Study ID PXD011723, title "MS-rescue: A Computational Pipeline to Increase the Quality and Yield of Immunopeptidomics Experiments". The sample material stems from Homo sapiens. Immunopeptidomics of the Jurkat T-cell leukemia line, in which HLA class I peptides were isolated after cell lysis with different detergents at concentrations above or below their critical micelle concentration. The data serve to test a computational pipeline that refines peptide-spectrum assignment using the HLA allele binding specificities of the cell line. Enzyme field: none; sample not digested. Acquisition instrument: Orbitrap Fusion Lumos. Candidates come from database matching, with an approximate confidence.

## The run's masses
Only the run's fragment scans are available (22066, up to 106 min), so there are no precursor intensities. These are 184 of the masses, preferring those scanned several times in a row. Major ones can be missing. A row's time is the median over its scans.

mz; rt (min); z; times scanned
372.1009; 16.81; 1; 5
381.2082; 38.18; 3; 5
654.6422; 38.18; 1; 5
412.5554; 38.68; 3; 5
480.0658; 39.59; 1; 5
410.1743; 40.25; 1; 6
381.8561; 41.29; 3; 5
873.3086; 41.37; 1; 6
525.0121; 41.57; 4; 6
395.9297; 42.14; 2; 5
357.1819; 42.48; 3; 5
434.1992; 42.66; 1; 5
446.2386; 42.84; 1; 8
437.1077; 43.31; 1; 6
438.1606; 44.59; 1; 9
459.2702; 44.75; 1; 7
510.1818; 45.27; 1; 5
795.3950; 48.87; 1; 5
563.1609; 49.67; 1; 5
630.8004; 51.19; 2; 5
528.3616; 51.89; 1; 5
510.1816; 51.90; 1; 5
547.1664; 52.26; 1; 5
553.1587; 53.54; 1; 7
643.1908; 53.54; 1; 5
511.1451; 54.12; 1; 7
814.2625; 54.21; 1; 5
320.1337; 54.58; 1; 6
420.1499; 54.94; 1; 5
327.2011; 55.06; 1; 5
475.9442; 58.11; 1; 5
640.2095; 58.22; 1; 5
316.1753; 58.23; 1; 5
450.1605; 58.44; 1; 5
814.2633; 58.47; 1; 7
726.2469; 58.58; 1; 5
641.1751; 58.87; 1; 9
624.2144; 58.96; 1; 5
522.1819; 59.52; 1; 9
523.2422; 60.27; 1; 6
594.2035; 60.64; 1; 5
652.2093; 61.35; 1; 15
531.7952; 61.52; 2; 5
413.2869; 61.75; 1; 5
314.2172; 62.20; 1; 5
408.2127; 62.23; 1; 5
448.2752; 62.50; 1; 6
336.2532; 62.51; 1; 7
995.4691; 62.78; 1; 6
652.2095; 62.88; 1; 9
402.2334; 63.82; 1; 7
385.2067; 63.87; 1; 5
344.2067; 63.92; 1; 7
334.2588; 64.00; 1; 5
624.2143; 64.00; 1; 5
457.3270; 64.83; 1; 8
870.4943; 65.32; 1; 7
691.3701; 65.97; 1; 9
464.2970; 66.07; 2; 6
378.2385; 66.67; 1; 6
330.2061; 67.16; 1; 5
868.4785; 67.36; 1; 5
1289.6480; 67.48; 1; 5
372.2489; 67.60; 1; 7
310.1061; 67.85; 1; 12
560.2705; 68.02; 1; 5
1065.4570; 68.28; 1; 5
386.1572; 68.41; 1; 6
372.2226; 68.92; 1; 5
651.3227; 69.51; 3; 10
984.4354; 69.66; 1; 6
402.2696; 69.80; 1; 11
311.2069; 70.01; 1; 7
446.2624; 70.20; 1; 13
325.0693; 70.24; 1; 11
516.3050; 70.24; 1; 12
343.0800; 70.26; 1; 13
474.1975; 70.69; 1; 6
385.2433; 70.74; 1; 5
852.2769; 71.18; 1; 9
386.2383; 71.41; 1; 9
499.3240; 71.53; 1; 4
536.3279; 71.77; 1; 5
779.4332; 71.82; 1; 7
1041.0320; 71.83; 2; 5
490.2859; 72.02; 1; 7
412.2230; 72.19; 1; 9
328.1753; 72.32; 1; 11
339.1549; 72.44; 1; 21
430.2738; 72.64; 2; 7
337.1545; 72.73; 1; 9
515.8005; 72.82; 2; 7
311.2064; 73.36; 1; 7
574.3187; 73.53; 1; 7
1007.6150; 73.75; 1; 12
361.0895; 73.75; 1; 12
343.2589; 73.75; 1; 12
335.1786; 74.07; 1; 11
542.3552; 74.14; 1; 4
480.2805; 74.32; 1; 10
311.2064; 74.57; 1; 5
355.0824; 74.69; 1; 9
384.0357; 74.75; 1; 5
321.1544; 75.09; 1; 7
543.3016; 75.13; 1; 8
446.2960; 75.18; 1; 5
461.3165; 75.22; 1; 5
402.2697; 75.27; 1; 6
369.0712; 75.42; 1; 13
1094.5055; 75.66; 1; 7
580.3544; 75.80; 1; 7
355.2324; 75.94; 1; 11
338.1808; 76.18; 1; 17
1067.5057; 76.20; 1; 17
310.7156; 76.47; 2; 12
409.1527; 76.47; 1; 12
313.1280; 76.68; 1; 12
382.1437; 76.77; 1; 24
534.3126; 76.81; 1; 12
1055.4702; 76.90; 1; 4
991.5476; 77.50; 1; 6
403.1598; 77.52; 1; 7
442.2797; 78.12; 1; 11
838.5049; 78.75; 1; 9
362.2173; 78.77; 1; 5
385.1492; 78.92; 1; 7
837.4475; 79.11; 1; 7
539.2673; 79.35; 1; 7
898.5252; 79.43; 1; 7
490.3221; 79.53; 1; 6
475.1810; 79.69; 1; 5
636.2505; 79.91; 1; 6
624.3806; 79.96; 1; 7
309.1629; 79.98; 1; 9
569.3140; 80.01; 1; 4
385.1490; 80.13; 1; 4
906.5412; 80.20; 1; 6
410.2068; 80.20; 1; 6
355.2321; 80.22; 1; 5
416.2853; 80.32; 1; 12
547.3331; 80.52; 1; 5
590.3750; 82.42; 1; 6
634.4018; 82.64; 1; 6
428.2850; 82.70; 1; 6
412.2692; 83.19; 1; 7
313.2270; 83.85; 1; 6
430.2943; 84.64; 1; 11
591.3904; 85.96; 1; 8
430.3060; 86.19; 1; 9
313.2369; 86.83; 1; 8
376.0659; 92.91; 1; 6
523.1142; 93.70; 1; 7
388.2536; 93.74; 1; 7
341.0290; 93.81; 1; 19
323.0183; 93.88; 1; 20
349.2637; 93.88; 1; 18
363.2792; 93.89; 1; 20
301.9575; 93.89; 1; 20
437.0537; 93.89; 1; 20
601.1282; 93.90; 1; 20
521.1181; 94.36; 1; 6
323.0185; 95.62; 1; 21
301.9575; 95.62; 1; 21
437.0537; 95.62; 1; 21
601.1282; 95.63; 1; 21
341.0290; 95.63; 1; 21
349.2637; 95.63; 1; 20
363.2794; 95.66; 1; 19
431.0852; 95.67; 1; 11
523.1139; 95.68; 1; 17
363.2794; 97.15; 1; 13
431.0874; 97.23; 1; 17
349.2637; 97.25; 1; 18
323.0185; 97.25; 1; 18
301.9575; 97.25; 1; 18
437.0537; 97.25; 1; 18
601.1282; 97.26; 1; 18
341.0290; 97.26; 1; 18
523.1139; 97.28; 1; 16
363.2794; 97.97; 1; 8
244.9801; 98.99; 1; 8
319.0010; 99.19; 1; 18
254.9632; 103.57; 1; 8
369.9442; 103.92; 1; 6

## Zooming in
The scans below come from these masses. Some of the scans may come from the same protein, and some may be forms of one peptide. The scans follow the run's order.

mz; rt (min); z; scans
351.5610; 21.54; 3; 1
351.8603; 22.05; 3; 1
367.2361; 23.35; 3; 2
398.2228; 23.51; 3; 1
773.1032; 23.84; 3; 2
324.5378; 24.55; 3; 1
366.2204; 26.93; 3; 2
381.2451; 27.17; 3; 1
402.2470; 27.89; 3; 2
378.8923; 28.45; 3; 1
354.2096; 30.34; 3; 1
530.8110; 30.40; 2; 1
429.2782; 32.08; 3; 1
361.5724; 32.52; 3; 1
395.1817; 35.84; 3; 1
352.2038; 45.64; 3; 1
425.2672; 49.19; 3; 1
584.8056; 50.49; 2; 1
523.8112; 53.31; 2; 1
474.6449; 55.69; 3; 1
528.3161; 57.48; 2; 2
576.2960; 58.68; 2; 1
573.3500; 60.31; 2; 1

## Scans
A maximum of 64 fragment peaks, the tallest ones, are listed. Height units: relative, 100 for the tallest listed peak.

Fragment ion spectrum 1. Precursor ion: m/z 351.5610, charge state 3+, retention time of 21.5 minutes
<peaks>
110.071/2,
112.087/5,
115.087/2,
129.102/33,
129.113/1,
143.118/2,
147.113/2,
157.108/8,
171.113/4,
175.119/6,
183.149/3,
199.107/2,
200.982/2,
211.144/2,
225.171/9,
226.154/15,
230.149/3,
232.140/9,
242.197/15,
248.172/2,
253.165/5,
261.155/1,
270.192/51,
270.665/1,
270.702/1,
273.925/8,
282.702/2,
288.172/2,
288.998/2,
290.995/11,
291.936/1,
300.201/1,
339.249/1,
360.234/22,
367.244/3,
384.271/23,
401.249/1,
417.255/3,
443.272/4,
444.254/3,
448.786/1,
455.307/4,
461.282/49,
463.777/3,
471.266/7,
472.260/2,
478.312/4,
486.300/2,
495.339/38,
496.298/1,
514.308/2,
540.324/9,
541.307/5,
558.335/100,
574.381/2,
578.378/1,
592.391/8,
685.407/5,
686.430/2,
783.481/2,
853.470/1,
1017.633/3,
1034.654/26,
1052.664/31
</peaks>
Best candidate: RLPKPTKGR
How sure: 0.99
Protein: Spectrin beta chain, non-erythrocytic 1 (SPTBN1, Q01082)
Peak identities: 112.087 imm. R-NH3, 129.113 a1+, 157.108 y1-H2O+, 171.113 internal PT-CO, 175.119 y1+, 183.149 internal LP-CO, 199.107 internal PT, 211.144 internal LP, 226.154 internal PK, 230.149 internal TK, 232.140 y2+, 242.197 a2+, 248.172 b4++, 253.165 b2-NH3+, 270.192 b2+, 270.665 y5-H2O++, 339.249 a3+, 360.234 y3+, 367.244 b3+, 443.272 y4-H2O+, 444.254 y4-NH3+, 448.786 y8++, 461.282 y4+, 478.312 b4-NH3+, 495.339 b4+, 540.324 y5-H2O+, 541.307 y5-NH3+, 558.335 y5+, 574.381 b5-H2O+, 592.391 b5+, 686.430 y6+, 783.481 y7+, 1052.664 prec+

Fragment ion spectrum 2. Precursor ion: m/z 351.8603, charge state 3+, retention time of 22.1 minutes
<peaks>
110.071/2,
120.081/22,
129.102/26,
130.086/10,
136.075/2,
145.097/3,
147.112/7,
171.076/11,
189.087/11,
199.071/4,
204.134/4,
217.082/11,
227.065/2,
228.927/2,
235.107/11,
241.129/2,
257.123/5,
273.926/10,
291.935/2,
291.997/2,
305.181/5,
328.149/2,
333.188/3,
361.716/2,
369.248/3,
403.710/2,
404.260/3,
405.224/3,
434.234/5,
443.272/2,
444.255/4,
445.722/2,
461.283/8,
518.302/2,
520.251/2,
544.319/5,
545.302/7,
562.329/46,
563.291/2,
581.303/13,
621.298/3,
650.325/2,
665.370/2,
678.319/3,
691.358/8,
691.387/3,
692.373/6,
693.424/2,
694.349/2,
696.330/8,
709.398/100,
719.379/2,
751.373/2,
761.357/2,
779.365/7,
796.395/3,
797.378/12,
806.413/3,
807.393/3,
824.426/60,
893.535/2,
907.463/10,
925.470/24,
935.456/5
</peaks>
Best candidate: KTDFTRTGK
How sure: 0.99
Protein: Phosphatidylinositol-3-phosphatase SAC1 (SACM1L, Q9NTJ5)
Peak identities: 120.081 imm. F, 129.102 y1-H2O+, 130.086 y1-NH3+, 147.112 y1+, 189.087 internal TD-CO, 199.071 internal TD-H2O, 204.134 y2+, 217.082 internal TD, 305.181 y3+, 328.149 b3-NH3+, 403.710 y7-H2O++, 405.224 internal FTR, 443.272 y4-H2O+, 444.255 y4-NH3+, 445.722 b8-NH3++, 461.283 y4+, 520.251 internal DFTR, 544.319 y5-H2O+, 545.302 y5-NH3+, 562.329 y5+, 691.387 y6-H2O+, 692.373 y6-NH3+, 709.398 y6+, 806.413 y7-H2O+, 807.393 y7-NH3+, 824.426 y7+, 907.463 b8+, 925.470 y8+

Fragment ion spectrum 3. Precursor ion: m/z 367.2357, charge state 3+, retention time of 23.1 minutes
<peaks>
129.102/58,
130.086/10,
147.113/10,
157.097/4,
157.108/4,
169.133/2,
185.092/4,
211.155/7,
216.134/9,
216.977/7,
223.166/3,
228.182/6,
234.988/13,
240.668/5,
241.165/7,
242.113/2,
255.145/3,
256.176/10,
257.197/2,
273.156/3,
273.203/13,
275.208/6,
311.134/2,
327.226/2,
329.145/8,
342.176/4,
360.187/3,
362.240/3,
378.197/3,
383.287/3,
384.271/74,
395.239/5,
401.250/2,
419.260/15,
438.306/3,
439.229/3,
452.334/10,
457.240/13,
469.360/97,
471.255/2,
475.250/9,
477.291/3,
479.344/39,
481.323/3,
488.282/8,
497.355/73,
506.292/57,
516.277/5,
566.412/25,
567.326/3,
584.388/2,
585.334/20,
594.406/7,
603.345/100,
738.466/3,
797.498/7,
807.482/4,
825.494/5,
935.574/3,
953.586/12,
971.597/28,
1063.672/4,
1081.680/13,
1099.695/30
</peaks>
Best candidate: RVKLPSGSKK
How sure: 0.99
Protein: Large ribosomal subunit protein uL2 (RPL8, P62917)
Peak identities: 129.102 y1-H2O+, 130.086 y1-NH3+, 147.113 y1+, 157.097 internal PS-CO, 185.092 internal PS, 216.134 internal SK, 228.182 a2+, 240.668 b4-NH3++, 242.113 internal PSG, 255.145 internal GSK-H2O, 256.176 b2+, 257.197 y2-H2O+, 273.156 internal GSK, 275.208 y2+, 329.145 internal PSGS, 360.187 internal SGSK, 362.240 y3+, 384.271 b3+, 401.250 y4-H2O+, 419.260 y4+, 438.306 internal VKLP, 457.240 internal PSGSK, 469.360 a4+, 479.344 b4-H2O+, 488.282 y5-H2O+, 497.355 b4+, 506.292 y5+, 566.412 a5+, 585.334 y6-H2O+, 594.406 b5+, 603.345 y6+, 738.466 b7+, 797.498 a8+, 807.482 b8-H2O+, 825.494 b8+, 935.574 b9-H2O+, 953.586 b9+, 1099.695 prec+

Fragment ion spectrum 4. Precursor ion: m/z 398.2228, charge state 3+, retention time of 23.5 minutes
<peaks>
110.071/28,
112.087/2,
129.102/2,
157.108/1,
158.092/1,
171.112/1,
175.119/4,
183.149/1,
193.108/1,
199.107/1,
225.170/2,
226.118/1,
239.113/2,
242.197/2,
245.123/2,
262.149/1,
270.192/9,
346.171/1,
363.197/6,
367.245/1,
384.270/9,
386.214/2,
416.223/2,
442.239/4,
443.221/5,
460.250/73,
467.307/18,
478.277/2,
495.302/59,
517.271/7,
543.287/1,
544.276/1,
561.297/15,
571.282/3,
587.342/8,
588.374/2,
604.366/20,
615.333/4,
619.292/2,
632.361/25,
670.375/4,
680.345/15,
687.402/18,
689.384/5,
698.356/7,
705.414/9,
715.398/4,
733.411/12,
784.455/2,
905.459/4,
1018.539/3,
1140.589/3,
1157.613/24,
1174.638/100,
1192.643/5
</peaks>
Best candidate: RLPQHTPTSR
How sure: 0.99
Protein: Lipase maturation factor 1 (LMF1, Q96S06)
Peak identities: 110.071 imm. H, 112.087 imm. R-NH3, 157.108 y1-H2O+, 158.092 y1-NH3+, 171.112 internal TP-CO, 175.119 y1+, 199.107 internal TP, 226.118 internal PQ, 239.113 internal HT, 242.197 a2+, 245.123 y2-NH3+, 262.149 y2+, 270.192 b2+, 346.171 y3-NH3+, 363.197 y3+, 367.245 b3+, 442.239 y4-H2O+, 443.221 y4-NH3+, 460.250 y4+, 467.307 a4+, 478.277 b4-NH3+, 495.302 b4+, 543.287 y5-H2O+, 544.276 y5-NH3+, 561.297 y5+, 604.366 a5+, 615.333 b5-NH3+, 632.361 b5+, 680.345 y6-H2O+, 698.356 y6+, 705.414 a6+, 715.398 b6-H2O+, 733.411 b6+, 905.459 y8-H2O+, 1018.539 b9+, 1192.643 prec+

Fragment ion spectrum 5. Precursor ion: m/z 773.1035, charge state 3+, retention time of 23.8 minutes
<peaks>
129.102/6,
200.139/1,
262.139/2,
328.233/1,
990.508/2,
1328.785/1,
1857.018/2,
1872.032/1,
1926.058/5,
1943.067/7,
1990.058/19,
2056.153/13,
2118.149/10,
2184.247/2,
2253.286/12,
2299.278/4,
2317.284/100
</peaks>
Best candidate: AKKPVM[Oxidation]KGAKSGKGAVTSEALKD
How sure: 0.90
Protein: Large ribosomal subunit protein mL54 (MRPL54, Q6P161)
Peak identities: 200.139 b2+, 262.139 y2+, 328.233 b3+, 990.508 y10+, 1872.032 b19+, 1926.058 b20-NH3+, 1943.067 b20+, 1990.058 y20+, 2056.153 b21+, 2118.149 y21+, 2184.247 b22+, 2317.284 prec+

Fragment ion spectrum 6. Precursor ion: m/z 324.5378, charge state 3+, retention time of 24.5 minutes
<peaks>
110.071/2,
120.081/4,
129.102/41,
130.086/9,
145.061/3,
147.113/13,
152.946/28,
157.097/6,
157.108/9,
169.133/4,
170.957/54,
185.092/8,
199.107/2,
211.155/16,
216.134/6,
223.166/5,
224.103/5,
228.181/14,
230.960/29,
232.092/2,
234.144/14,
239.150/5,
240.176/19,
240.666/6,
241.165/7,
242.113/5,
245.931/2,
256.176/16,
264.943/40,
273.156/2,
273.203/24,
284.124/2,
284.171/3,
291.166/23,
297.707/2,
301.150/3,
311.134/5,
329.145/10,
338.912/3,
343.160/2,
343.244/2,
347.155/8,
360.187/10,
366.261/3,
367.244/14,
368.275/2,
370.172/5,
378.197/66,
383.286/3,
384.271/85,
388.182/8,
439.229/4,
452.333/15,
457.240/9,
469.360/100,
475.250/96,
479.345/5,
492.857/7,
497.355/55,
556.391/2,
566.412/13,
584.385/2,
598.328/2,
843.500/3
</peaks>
Compared with scan 3, the neutral mass is about 128.09 Da lighter. Shared peaks include scan 3's b2+, b3+, b4+ and y1+. Shifted by that mass: scan 3's y3+ to 234.144 (y2+ here), y4+ to 291.166 (y3+ here), y5+ to 378.197 (y4+ here), y6+ to 475.250 (y5+ here).
Best candidate: RVKLPSGSK
How sure: 0.99
Protein: Large ribosomal subunit protein uL2 (RPL8, P62917)
Peak identities: 120.081 b2-NH3++, 129.102 y1-H2O+, 130.086 y1-NH3+, 145.061 internal SG, 147.113 y1+, 157.097 internal PS-CO, 185.092 internal PS, 216.134 y2-H2O+, 224.103 internal PSG-H2O, 228.181 a2+, 232.092 internal SGS, 234.144 y2+, 239.150 b2-NH3+, 240.176 b4-H2O++, 240.666 b4-NH3++, 242.113 internal PSG, 256.176 b2+, 273.156 y3-H2O+, 291.166 y3+, 297.707 b5++, 329.145 internal PSGS, 360.187 y4-H2O+, 366.261 b3-H2O+, 367.244 b3-NH3+, 378.197 y4+, 384.271 b3+, 457.240 y5-H2O+, 469.360 a4+, 475.250 y5+, 479.345 b4-H2O+, 497.355 b4+

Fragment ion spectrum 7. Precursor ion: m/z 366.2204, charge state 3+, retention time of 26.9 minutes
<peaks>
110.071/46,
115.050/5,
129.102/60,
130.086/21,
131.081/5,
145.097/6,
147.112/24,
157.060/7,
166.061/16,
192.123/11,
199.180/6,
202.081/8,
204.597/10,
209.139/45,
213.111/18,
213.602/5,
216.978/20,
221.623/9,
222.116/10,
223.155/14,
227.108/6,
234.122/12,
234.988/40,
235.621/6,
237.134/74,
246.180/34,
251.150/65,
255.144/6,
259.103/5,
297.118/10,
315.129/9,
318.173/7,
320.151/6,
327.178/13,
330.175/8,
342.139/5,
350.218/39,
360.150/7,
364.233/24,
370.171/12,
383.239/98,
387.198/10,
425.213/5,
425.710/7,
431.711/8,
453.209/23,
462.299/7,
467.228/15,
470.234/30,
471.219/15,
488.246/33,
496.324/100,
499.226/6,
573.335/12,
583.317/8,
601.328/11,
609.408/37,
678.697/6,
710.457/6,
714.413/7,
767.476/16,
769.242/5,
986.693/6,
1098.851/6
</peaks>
Best candidate: KSNGTIIHVK
How sure: 0.99
Protein: T-cell-specific surface glycoprotein CD28 (CD28, P10747)
Peak identities: 110.071 imm. H, 129.102 y1-H2O+, 130.086 y1-NH3+, 147.112 y1+, 192.123 y3++, 202.081 internal SN, 209.139 internal HV-CO, 223.155 internal IH-CO, 235.621 b5-H2O++, 237.134 internal HV, 246.180 y2+, 251.150 internal IH, 259.103 internal SNG, 330.175 b3+, 350.218 internal IHV, 360.150 internal SNGT, 364.233 internal IIH, 370.171 b4-NH3+, 383.239 y3+, 387.198 b4+, 470.234 b5-H2O+, 471.219 b5-NH3+, 488.246 b5+, 496.324 y4+, 573.335 a6+, 583.317 b6-H2O+, 601.328 b6+, 609.408 y5+, 710.457 y6+, 714.413 b7+, 767.476 y7+

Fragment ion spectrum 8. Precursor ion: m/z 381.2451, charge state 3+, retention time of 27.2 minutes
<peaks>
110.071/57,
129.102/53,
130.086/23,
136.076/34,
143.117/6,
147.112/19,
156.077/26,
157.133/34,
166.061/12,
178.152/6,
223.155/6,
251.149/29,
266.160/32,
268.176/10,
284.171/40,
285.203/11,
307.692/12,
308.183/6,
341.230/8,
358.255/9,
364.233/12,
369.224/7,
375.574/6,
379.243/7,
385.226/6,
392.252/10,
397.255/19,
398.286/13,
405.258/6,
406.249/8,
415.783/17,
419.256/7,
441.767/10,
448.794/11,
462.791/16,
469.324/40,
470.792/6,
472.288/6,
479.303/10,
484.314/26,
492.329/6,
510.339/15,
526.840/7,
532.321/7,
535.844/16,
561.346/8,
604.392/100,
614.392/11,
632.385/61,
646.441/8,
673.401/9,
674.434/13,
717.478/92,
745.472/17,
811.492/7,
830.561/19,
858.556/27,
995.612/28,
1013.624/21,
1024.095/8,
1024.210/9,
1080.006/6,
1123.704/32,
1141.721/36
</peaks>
Best candidate: AIRKYIIHK
How sure: 0.99
Protein: Heterochromatin protein 1-binding protein 3 (HP1BP3, Q5SSJ5)
Peak identities: 110.071 imm. H, 129.102 y1-H2O+, 130.086 y1-NH3+, 136.076 imm. Y, 147.112 y1+, 157.133 a2+, 223.155 internal IH-CO, 251.149 internal IH, 266.160 y2-H2O+, 284.171 y2+, 285.203 internal RK, 307.692 b5-H2O++, 308.183 b5-NH3++, 341.230 b3+, 364.233 b6-H2O++, 379.243 y3-H2O+, 397.255 y3+, 398.286 internal IRK, 469.324 b4+, 470.792 y7-NH3++, 479.303 y7++, 492.329 y4-H2O+, 510.339 y4+, 535.844 y8++, 561.346 internal IRKY, 604.392 a5+, 632.385 b5+, 673.401 y5+, 717.478 a6+, 745.472 b6+, 830.561 a7+, 858.556 b7+, 995.612 b8+, 1141.721 prec+

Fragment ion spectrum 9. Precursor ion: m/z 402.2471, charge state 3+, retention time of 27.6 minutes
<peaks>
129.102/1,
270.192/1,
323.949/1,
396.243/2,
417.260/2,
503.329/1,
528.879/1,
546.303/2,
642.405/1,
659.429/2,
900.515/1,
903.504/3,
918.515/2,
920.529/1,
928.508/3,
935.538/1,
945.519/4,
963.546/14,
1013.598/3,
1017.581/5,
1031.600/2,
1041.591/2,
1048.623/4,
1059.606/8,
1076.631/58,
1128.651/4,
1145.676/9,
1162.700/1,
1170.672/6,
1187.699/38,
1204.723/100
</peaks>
Best candidate: RLFERSRIK
How sure: 0.90
Protein: Spectrin beta chain, non-erythrocytic 1 (SPTBN1, Q01082) (or a close relative)
Peak identities: 129.102 y1-H2O+, 270.192 b2+, 396.243 prec-H2O+++, 417.260 b3+, 503.329 y4+, 546.303 b4+, 642.405 y5-NH3+, 659.429 y5+, 918.515 y7-NH3+, 928.508 b7-NH3+, 935.538 y7+, 1031.600 y8-NH3+, 1041.591 b8-NH3+, 1048.623 y8+, 1204.723 prec+

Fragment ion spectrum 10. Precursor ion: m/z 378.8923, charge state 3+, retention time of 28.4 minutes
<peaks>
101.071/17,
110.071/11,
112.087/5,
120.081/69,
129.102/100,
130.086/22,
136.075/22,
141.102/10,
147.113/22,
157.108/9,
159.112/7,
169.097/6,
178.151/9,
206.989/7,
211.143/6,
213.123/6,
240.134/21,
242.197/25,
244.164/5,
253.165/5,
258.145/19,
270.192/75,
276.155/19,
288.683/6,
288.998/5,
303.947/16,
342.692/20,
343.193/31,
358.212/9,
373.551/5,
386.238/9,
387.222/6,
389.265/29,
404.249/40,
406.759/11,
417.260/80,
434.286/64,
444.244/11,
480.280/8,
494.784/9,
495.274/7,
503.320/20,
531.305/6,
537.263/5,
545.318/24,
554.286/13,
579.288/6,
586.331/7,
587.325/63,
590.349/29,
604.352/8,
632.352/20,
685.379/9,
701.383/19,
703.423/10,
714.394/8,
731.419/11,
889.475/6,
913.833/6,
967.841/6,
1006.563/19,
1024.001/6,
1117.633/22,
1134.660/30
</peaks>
Best candidate: RLFQSVKEK
How sure: 0.99
Protein: Protein broad-minded (TBC1D32, Q96NH3)
Peak identities: 101.071 imm. Q, 112.087 imm. R-NH3, 120.081 imm. F, 129.102 y1-H2O+, 130.086 y1-NH3+, 147.113 y1+, 242.197 a2+, 253.165 b2-NH3+, 258.145 y2-H2O+, 270.192 b2+, 276.155 y2+, 386.238 y3-H2O+, 387.222 y3-NH3+, 389.265 a3+, 404.249 y3+, 417.260 b3+, 444.244 internal SVKE, 494.784 b8++, 503.320 y4+, 545.318 b4+, 590.349 y5+, 604.352 a5+, 632.352 b5+, 701.383 y6-NH3+, 703.423 a6+, 714.394 b6-NH3+, 731.419 b6+, 1134.660 prec+

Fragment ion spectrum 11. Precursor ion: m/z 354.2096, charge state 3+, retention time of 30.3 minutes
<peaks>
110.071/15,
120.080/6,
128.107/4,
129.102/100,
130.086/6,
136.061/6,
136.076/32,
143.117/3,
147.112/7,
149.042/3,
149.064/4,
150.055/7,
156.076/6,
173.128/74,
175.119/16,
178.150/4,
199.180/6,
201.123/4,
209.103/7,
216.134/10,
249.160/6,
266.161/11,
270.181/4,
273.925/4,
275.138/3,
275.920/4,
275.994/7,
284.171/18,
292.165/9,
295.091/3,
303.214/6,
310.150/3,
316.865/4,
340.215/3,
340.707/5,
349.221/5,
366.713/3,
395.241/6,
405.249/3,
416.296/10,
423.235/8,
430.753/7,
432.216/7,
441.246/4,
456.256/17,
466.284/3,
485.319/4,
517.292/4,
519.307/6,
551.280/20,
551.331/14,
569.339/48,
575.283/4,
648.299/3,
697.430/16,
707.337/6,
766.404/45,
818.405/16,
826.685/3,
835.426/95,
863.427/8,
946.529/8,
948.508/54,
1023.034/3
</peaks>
Best candidate: SLYKLTAHK
How sure: 0.99
Protein: Abnormal spindle-like microcephaly-associated protein (ASPM, Q8IZT6)
Peak identities: 110.071 imm. H, 129.102 y1-H2O+, 130.086 y1-NH3+, 136.076 imm. Y, 147.112 y1+, 173.128 a2+, 201.123 b2+, 266.161 y2-H2O+, 284.171 y2+, 310.150 internal TAH, 340.215 y6-H2O++, 340.707 y6-NH3++, 349.221 y6++, 405.249 internal LYK, 423.235 internal LTAH, 430.753 y7++, 456.256 y4+, 551.331 y5-H2O+, 569.339 y5+, 697.430 y6+

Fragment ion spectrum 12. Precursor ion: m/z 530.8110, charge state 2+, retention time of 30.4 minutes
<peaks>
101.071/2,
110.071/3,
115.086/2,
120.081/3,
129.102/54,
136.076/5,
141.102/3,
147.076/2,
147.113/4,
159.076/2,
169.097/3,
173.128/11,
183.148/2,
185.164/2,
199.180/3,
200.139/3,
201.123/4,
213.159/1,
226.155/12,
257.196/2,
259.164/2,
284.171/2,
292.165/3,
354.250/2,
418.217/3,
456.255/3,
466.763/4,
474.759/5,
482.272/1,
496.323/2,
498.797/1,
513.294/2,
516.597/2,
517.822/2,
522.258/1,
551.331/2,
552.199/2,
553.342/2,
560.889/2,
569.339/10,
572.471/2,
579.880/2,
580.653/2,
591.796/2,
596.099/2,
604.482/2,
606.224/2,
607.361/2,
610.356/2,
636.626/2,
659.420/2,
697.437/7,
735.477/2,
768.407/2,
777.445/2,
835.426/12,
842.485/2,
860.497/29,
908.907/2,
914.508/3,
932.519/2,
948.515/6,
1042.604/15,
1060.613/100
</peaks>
Same neutral mass as scan 11, in a different charge state and at about the same time. Recurring here: scan 11's b2+, y1+, y2+, y4+, y5+ and y6+.
Best candidate: SLYKLTAHK
How sure: 0.99
Protein: Abnormal spindle-like microcephaly-associated protein (ASPM, Q8IZT6)
Peak identities: 110.071 imm. H, 129.102 y1-H2O+, 136.076 imm. Y, 147.113 y1+, 173.128 a2+, 201.123 b2+, 284.171 y2+, 456.255 y4+, 551.331 y5-H2O+, 569.339 y5+, 697.437 y6+, 777.445 b7+, 842.485 y7-H2O+, 860.497 y7+, 914.508 b8+, 1060.613 prec+

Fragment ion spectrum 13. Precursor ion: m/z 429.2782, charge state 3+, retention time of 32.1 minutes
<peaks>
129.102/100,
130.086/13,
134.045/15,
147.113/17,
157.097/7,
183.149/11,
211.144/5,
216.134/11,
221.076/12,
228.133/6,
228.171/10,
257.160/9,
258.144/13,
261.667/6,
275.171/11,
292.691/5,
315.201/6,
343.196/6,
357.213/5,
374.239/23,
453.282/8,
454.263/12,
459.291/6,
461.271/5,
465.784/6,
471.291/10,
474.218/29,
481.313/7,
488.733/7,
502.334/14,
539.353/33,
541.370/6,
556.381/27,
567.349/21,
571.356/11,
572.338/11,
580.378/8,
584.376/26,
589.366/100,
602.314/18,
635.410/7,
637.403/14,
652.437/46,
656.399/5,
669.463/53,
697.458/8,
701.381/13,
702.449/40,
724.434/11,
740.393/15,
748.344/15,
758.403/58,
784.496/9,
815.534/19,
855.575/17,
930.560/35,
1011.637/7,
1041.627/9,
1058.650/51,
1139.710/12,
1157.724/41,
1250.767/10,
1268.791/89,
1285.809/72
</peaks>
Best candidate: KVKDILSKVQK
How sure: 0.99
Protein: Protein FAM98B (FAM98B, Q52LJ0)
Peak identities: 129.102 y1-H2O+, 130.086 y1-NH3+, 147.113 y1+, 211.144 b2-NH3+, 216.134 internal SK, 228.133 internal VQ, 228.171 b2+, 257.160 y2-H2O+, 258.144 y2-NH3+, 275.171 y2+, 292.691 b5++, 315.201 internal SKV, 343.196 internal VKD, 357.213 y3-NH3+, 374.239 y3+, 453.282 b4-H2O+, 454.263 b4-NH3+, 465.784 y8++, 471.291 b4+, 502.334 y4+, 556.381 a5+, 567.349 b5-NH3+, 571.356 y5-H2O+, 572.338 y5-NH3+, 584.376 b5+, 589.366 y5+, 669.463 a6+, 697.458 b6+, 702.449 y6+, 784.496 b7+, 815.534 y7+, 930.560 y8+, 1041.627 y9-NH3+, 1058.650 y9+, 1139.710 b10+, 1157.724 y10+, 1285.809 prec+

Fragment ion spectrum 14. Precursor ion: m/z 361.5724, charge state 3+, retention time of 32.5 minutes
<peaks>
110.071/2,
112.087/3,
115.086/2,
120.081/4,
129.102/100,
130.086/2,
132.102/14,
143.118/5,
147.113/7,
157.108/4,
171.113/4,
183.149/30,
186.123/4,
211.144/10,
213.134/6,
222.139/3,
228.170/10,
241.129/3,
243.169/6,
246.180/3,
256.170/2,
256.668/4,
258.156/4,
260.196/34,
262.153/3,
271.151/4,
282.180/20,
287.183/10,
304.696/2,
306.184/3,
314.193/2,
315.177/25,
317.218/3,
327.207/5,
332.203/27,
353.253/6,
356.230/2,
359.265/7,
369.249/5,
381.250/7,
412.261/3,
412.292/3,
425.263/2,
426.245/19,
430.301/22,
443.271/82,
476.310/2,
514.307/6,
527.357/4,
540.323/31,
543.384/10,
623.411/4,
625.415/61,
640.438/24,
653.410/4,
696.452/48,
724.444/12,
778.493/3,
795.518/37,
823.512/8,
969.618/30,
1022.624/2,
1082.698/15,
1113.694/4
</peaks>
Best candidate: RTGKPIAVKL
How sure: 0.99
Protein: Cold shock domain-containing protein E1 (CSDE1, O75534)
Peak identities: 112.087 imm. R-NH3, 132.102 y1+, 143.118 internal AV-CO, 171.113 internal AV, 183.149 internal PI-CO, 186.123 internal GK, 211.144 internal PI, 213.134 b4-H2O++, 222.139 b4++, 228.170 internal VK, 241.129 b2-NH3+, 243.169 y2-NH3+, 258.156 b2+, 260.196 y2+, 262.153 b5-NH3++, 282.180 internal PIA, 287.183 a3+, 315.177 b3+, 327.207 b6++, 359.265 y3+, 381.250 internal PIAV, 412.261 b8++, 412.292 y4-H2O+, 425.263 b4-H2O+, 426.245 b4-NH3+, 430.301 y4+, 443.271 b4+, 476.310 b9++, 540.323 b5+, 543.384 y5+, 623.411 y6-NH3+, 625.415 a6+, 640.438 y6+, 653.410 b6+, 696.452 a7+, 724.444 b7+, 795.518 a8+, 823.512 b8+, 1082.698 prec+

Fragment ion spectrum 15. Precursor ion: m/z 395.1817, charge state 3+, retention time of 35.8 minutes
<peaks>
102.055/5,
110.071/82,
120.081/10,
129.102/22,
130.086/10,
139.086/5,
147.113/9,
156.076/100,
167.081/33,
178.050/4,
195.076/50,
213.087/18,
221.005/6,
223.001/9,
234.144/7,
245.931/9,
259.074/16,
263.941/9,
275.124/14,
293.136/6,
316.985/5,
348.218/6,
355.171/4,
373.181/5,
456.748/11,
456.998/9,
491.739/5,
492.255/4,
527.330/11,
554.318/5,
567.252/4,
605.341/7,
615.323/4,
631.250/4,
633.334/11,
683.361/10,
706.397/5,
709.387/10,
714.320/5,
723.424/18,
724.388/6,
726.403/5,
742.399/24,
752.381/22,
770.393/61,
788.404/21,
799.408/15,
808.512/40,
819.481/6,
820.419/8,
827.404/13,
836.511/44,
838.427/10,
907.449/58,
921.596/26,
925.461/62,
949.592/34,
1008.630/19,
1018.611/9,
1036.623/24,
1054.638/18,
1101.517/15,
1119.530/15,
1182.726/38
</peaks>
Best candidate: [Gln->pyro-Glu]-QM[Oxidation]SERFLHH
How sure: 0.99
Protein: KxDL motif-containing protein 1 (KXD1, Q9BQD3)
Peak identities: 102.055 imm. E, 110.071 imm. H, 120.081 imm. F, 156.076 y1+, 195.076 b2-CH4SO+, 259.074 b2+, 275.124 y2-H2O+, 293.136 y2+, 355.171 internal SER-H2O, 373.181 internal SER, 554.318 internal RFLH, 567.252 b5-CH4SO+, 631.250 b5+, 709.387 y5+, 714.320 b6-CH4SO+, 820.419 y6-H2O+, 827.404 b7-CH4SO+, 838.427 y6+, 907.449 y7-H2O+, 925.461 y7+
Probably co-isolated: RIREPALLSK, 3+, precursor 394.92. Ions: 147.113 y1+, 234.144 y2+, 723.424 b6+, 836.511 b7+, 949.592 b8+, 1036.623 b9+

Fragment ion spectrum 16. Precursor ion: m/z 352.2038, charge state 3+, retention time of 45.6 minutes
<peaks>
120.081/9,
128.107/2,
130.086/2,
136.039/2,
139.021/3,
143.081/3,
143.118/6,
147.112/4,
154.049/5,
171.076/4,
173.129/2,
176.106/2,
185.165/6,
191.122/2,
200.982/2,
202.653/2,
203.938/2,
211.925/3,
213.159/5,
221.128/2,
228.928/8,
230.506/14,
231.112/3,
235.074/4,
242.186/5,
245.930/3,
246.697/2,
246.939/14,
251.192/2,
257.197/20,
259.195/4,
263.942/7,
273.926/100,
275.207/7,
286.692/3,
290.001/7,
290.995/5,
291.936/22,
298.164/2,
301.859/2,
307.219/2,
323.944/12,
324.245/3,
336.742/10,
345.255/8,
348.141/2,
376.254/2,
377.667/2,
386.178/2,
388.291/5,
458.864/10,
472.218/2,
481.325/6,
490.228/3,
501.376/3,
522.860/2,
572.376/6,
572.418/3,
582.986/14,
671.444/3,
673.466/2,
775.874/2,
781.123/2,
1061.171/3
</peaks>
Best candidate: SM[Oxidation]FTAILKK
How sure: 0.90
Protein: Lipopolysaccharide-responsive and beige-like anchor protein (LRBA, P50851)
Peak identities: 120.081 imm. F, 130.086 y1-NH3+, 147.112 y1+, 171.076 b2-CH4SO+, 235.074 b2+, 251.192 y4++, 257.197 y2-H2O+, 275.207 y2+, 388.291 y3+, 490.228 b5-CH4SO+, 501.376 y4+, 572.418 y5+, 673.466 y6+

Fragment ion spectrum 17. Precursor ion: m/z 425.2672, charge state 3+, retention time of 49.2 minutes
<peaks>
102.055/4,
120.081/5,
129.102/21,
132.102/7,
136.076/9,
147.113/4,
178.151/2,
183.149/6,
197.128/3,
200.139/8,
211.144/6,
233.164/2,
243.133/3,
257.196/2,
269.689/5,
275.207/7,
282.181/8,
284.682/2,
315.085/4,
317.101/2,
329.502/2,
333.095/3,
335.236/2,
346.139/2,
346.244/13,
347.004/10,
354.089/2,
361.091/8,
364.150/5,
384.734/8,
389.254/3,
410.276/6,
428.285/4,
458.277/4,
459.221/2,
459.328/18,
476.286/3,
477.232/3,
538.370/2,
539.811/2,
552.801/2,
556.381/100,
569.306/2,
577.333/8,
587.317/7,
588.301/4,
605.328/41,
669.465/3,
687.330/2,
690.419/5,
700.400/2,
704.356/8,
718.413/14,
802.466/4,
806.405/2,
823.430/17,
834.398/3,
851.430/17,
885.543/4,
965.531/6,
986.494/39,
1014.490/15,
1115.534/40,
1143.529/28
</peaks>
Best candidate: KLFSELPLAKK
How sure: 0.99
Protein: Small ribosomal subunit protein mS33 (MRPS33, Q9Y291)
Peak identities: 102.055 imm. E, 120.081 imm. F, 129.102 y1-H2O+, 147.113 y1+, 183.149 internal LP-CO, 200.139 internal AK, 211.144 internal LP, 243.133 internal EL, 257.196 y2-H2O+, 275.207 y2+, 282.181 internal PLA, 335.236 y6++, 346.139 internal FSE-H2O, 346.244 y3+, 364.150 internal FSE, 389.254 b3+, 410.276 internal PLAK, 458.277 b4-H2O+, 459.328 y4+, 476.286 b4+, 477.232 internal LFSE, 556.381 y5+, 577.333 a5+, 587.317 b5-H2O+, 588.301 b5-NH3+, 605.328 b5+, 669.465 y6+, 690.419 a6+, 700.400 b6-H2O+, 718.413 b6+, 885.543 y8+

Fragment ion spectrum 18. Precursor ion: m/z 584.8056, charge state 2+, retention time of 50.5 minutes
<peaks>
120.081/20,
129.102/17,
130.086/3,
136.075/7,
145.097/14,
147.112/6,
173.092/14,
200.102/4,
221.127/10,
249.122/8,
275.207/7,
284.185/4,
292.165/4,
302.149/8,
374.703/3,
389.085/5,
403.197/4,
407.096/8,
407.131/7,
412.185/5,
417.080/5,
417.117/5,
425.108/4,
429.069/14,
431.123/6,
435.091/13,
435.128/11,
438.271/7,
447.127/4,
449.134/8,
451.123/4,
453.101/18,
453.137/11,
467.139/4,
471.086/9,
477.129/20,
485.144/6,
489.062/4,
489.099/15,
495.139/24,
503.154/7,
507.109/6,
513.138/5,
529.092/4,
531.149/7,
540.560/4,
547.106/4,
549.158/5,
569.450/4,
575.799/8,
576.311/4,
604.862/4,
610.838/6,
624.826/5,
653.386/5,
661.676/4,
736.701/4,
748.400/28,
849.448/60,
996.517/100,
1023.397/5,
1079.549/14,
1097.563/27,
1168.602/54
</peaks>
Best candidate: ATFTYFYKK
How sure: 0.99
Protein: Squalene monooxygenase (SQLE, Q14534)
Peak identities: 120.081 imm. F, 129.102 y1-H2O+, 130.086 y1-NH3+, 136.075 imm. Y, 145.097 a2+, 147.112 y1+, 173.092 b2+, 221.127 internal TF-CO, 249.122 internal TF, 275.207 y2+, 292.165 a3+, 302.149 b3-H2O+, 374.703 y5++, 403.197 b4-H2O+, 412.185 internal FTY, 438.271 y3+, 575.799 prec-H2O++, 748.400 y5+, 849.448 y6+, 996.517 y7+, 1079.549 y8-H2O+, 1097.563 y8+, 1168.602 prec+

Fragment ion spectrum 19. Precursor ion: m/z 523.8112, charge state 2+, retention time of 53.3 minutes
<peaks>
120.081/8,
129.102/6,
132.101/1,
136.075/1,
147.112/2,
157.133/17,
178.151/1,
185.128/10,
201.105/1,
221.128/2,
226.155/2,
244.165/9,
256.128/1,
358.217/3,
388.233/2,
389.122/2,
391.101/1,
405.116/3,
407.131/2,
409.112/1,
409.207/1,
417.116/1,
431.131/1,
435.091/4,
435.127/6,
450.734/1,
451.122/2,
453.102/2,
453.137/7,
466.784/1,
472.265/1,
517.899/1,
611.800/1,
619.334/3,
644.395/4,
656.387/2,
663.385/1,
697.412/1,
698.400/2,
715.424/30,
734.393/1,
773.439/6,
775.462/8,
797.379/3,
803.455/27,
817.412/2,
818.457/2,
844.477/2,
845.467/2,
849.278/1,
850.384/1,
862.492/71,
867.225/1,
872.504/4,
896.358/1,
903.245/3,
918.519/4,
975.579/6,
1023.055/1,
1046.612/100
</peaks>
Best candidate: AIFPRAFPK
How sure: 0.99
Protein: Adenylate cyclase type 3 (ADCY3, O60266)
Peak identities: 120.081 imm. F, 129.102 y1-H2O+, 147.112 y1+, 157.133 a2+, 185.128 b2+, 226.155 y2-H2O+, 244.165 y2+, 358.217 y6++, 472.265 internal FPRA, 656.387 b6+, 698.400 y6-NH3+, 715.424 y6+, 775.462 a7+, 803.455 b7+, 845.467 y7-NH3+, 862.492 y7+, 975.579 y8+, 1046.612 prec+

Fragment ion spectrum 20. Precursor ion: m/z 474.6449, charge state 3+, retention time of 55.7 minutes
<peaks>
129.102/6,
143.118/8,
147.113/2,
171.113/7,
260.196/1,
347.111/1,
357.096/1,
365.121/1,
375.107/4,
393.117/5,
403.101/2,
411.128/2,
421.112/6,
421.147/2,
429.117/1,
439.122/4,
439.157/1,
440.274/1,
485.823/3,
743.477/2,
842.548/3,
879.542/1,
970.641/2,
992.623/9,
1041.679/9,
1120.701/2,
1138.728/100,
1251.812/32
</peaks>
Best candidate: AVIPAKVVREVLK
How sure: 0.99
Protein: 3-hydroxy-3-methylglutaryl-coenzyme A reductase (HMGCR, P04035)
Peak identities: 129.102 y1-H2O+, 143.118 a2+, 147.113 y1+, 171.113 b2+, 260.196 y2+, 485.823 y8++, 743.477 y6+, 842.548 y7+, 970.641 y8+, 1041.679 y9+, 1138.728 y10+, 1251.812 y11+

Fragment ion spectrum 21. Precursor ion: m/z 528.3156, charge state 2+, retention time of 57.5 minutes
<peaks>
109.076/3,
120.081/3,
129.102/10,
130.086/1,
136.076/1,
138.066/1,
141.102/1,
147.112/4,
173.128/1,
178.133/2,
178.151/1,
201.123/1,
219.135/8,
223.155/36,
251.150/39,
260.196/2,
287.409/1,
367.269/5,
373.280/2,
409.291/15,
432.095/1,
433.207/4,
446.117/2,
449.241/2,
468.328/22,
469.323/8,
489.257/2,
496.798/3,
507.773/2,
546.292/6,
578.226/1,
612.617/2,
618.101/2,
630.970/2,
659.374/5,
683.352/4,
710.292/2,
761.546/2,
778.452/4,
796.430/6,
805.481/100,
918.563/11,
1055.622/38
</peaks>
Best candidate: HLFDVALKL
How sure: 0.90
Protein: Cilia- and flagella-associated protein 54 (CFAP54, Q96N23)
Peak identities: 120.081 imm. F, 223.155 a2+, 251.150 b2+, 260.196 y2+, 373.280 y3+, 433.207 internal FDVA, 683.352 b6+, 796.430 b7+, 805.481 y7+, 918.563 y8+, 1055.622 prec+

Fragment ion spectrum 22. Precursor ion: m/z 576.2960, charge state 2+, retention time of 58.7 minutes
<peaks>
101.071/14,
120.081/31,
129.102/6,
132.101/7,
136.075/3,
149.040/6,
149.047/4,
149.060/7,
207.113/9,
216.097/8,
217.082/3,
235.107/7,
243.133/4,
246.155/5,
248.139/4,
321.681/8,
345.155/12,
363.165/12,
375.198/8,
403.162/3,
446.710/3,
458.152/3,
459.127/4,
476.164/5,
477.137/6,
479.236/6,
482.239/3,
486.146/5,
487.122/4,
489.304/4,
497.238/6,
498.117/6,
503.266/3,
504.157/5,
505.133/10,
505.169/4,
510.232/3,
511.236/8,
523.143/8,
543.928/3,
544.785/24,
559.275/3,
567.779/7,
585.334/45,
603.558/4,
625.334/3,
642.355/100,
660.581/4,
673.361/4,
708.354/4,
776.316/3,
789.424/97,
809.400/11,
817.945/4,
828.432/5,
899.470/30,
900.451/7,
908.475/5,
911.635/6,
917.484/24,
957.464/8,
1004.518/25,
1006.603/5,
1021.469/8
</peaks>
Best candidate: FSQFGPIERA
How sure: 0.99
Protein: Splicing factor, proline- and glutamine-rich (SFPQ, P23246)
Peak identities: 101.071 imm. Q, 120.081 imm. F, 207.113 a2+, 216.097 internal SQ, 235.107 b2+, 243.133 internal IE, 246.155 y2+, 321.681 y6++, 345.155 b3-H2O+, 363.165 b3+, 375.198 y3+, 482.239 a4+, 510.232 b4+, 567.779 prec-NH3++, 585.334 y5+, 625.334 y6-NH3+, 642.355 y6+, 789.424 y7+, 899.470 y8-H2O+, 900.451 y8-NH3+, 917.484 y8+, 1004.518 y9+

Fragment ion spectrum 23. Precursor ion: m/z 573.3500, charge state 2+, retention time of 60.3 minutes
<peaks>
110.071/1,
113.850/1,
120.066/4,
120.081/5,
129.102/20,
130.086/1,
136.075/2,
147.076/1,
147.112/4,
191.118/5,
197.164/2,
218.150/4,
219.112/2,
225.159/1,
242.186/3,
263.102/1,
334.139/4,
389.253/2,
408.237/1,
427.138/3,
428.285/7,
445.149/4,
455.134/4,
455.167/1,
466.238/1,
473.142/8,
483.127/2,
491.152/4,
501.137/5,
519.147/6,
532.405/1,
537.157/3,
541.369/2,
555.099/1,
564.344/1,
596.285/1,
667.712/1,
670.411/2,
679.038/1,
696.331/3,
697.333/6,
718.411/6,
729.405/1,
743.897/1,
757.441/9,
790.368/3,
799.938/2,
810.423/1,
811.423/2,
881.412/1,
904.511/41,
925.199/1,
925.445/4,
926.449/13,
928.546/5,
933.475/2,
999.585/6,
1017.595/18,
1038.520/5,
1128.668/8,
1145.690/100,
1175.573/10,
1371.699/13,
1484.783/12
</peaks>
Relative to scan 17, the neutral mass is about 128.09 Da lighter. Recurring here: that scan's b3+, b6+ and y1+. Shifted by that mass: that scan's y3+ to 218.150 (y2+ here), y5+ to 428.285 (y4+ here), y6+ to 541.369 (y5+ here), y8+ to 757.441 (y7+ here).
Best candidate: KLFSELPLAK
How sure: 0.99
Protein: Small ribosomal subunit protein mS33 (MRPS33, Q9Y291)
Peak identities: 120.081 imm. F, 129.102 y1-H2O+, 130.086 y1-NH3+, 147.112 y1+, 218.150 y2+, 225.159 b2-NH3+, 242.186 b2+, 389.253 b3+, 408.237 b7++, 428.285 y4+, 541.369 y5+, 564.344 prec-H2O++, 670.411 y6+, 718.411 b6+, 757.441 y7+, 904.511 y8+, 928.546 b8+, 999.585 b9+, 1017.595 y9+, 1145.690 prec+

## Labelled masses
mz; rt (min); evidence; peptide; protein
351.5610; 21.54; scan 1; RLPKPTKGR; SPTBN1
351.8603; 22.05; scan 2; KTDFTRTGK; SACM1L
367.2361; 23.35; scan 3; RVKLPSGSKK; RPL8
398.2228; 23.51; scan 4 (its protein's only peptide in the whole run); RLPQHTPTSR; LMF1 (rests on one peptide)
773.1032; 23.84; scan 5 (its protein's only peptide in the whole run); AKKPVM[Oxidation]KGAKSGKGAVTSEALKD; MRPL54 (rests on one peptide)
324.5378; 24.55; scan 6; RVKLPSGSK; RPL8
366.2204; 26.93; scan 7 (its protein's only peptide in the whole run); KSNGTIIHVK; CD28 (rests on one peptide)
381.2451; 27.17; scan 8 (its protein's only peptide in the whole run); AIRKYIIHK; HP1BP3 (rests on one peptide)
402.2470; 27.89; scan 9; RLFERSRIK; SPTBN1 (or a close relative)
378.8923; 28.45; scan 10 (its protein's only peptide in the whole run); RLFQSVKEK; TBC1D32 (rests on one peptide)
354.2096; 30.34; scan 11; SLYKLTAHK; ASPM
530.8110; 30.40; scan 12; SLYKLTAHK; ASPM
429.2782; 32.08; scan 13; KVKDILSKVQK; FAM98B
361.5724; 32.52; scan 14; RTGKPIAVKL; CSDE1
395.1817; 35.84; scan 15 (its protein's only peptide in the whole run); [Gln->pyro-Glu]-QM[Oxidation]SERFLHH; KXD1 (rests on one peptide)
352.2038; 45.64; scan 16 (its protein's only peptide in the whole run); SM[Oxidation]FTAILKK; LRBA (rests on one peptide)
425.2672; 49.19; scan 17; KLFSELPLAKK; MRPS33
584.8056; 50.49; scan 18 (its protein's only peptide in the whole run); ATFTYFYKK; SQLE (rests on one peptide)
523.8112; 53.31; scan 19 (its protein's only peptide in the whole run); AIFPRAFPK; ADCY3 (rests on one peptide)
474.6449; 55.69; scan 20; AVIPAKVVREVLK; HMGCR
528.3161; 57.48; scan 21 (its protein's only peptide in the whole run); HLFDVALKL; CFAP54 (rests on one peptide)
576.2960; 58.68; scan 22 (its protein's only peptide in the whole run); FSQFGPIERA; SFPQ (rests on one peptide)
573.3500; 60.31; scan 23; KLFSELPLAK; MRPS33

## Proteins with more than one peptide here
- Scans 1 and 9: 2 peptides of Spectrin beta chain, non-erythrocytic 1 (SPTBN1, Q01082). These scans cover residues 38-46 and 99-107 of its 2364 residues. 1 of the peptides could also come from a close relative.
- Scans 3 and 6: 2 peptides of Large ribosomal subunit protein uL2 (RPL8, P62917). These scans cover residues 147-156 of its 257 residues.
- Scans 17 and 23: 2 peptides of Small ribosomal subunit protein mS33 (MRPS33, Q9Y291). These scans cover residues 35-45 of its 106 residues.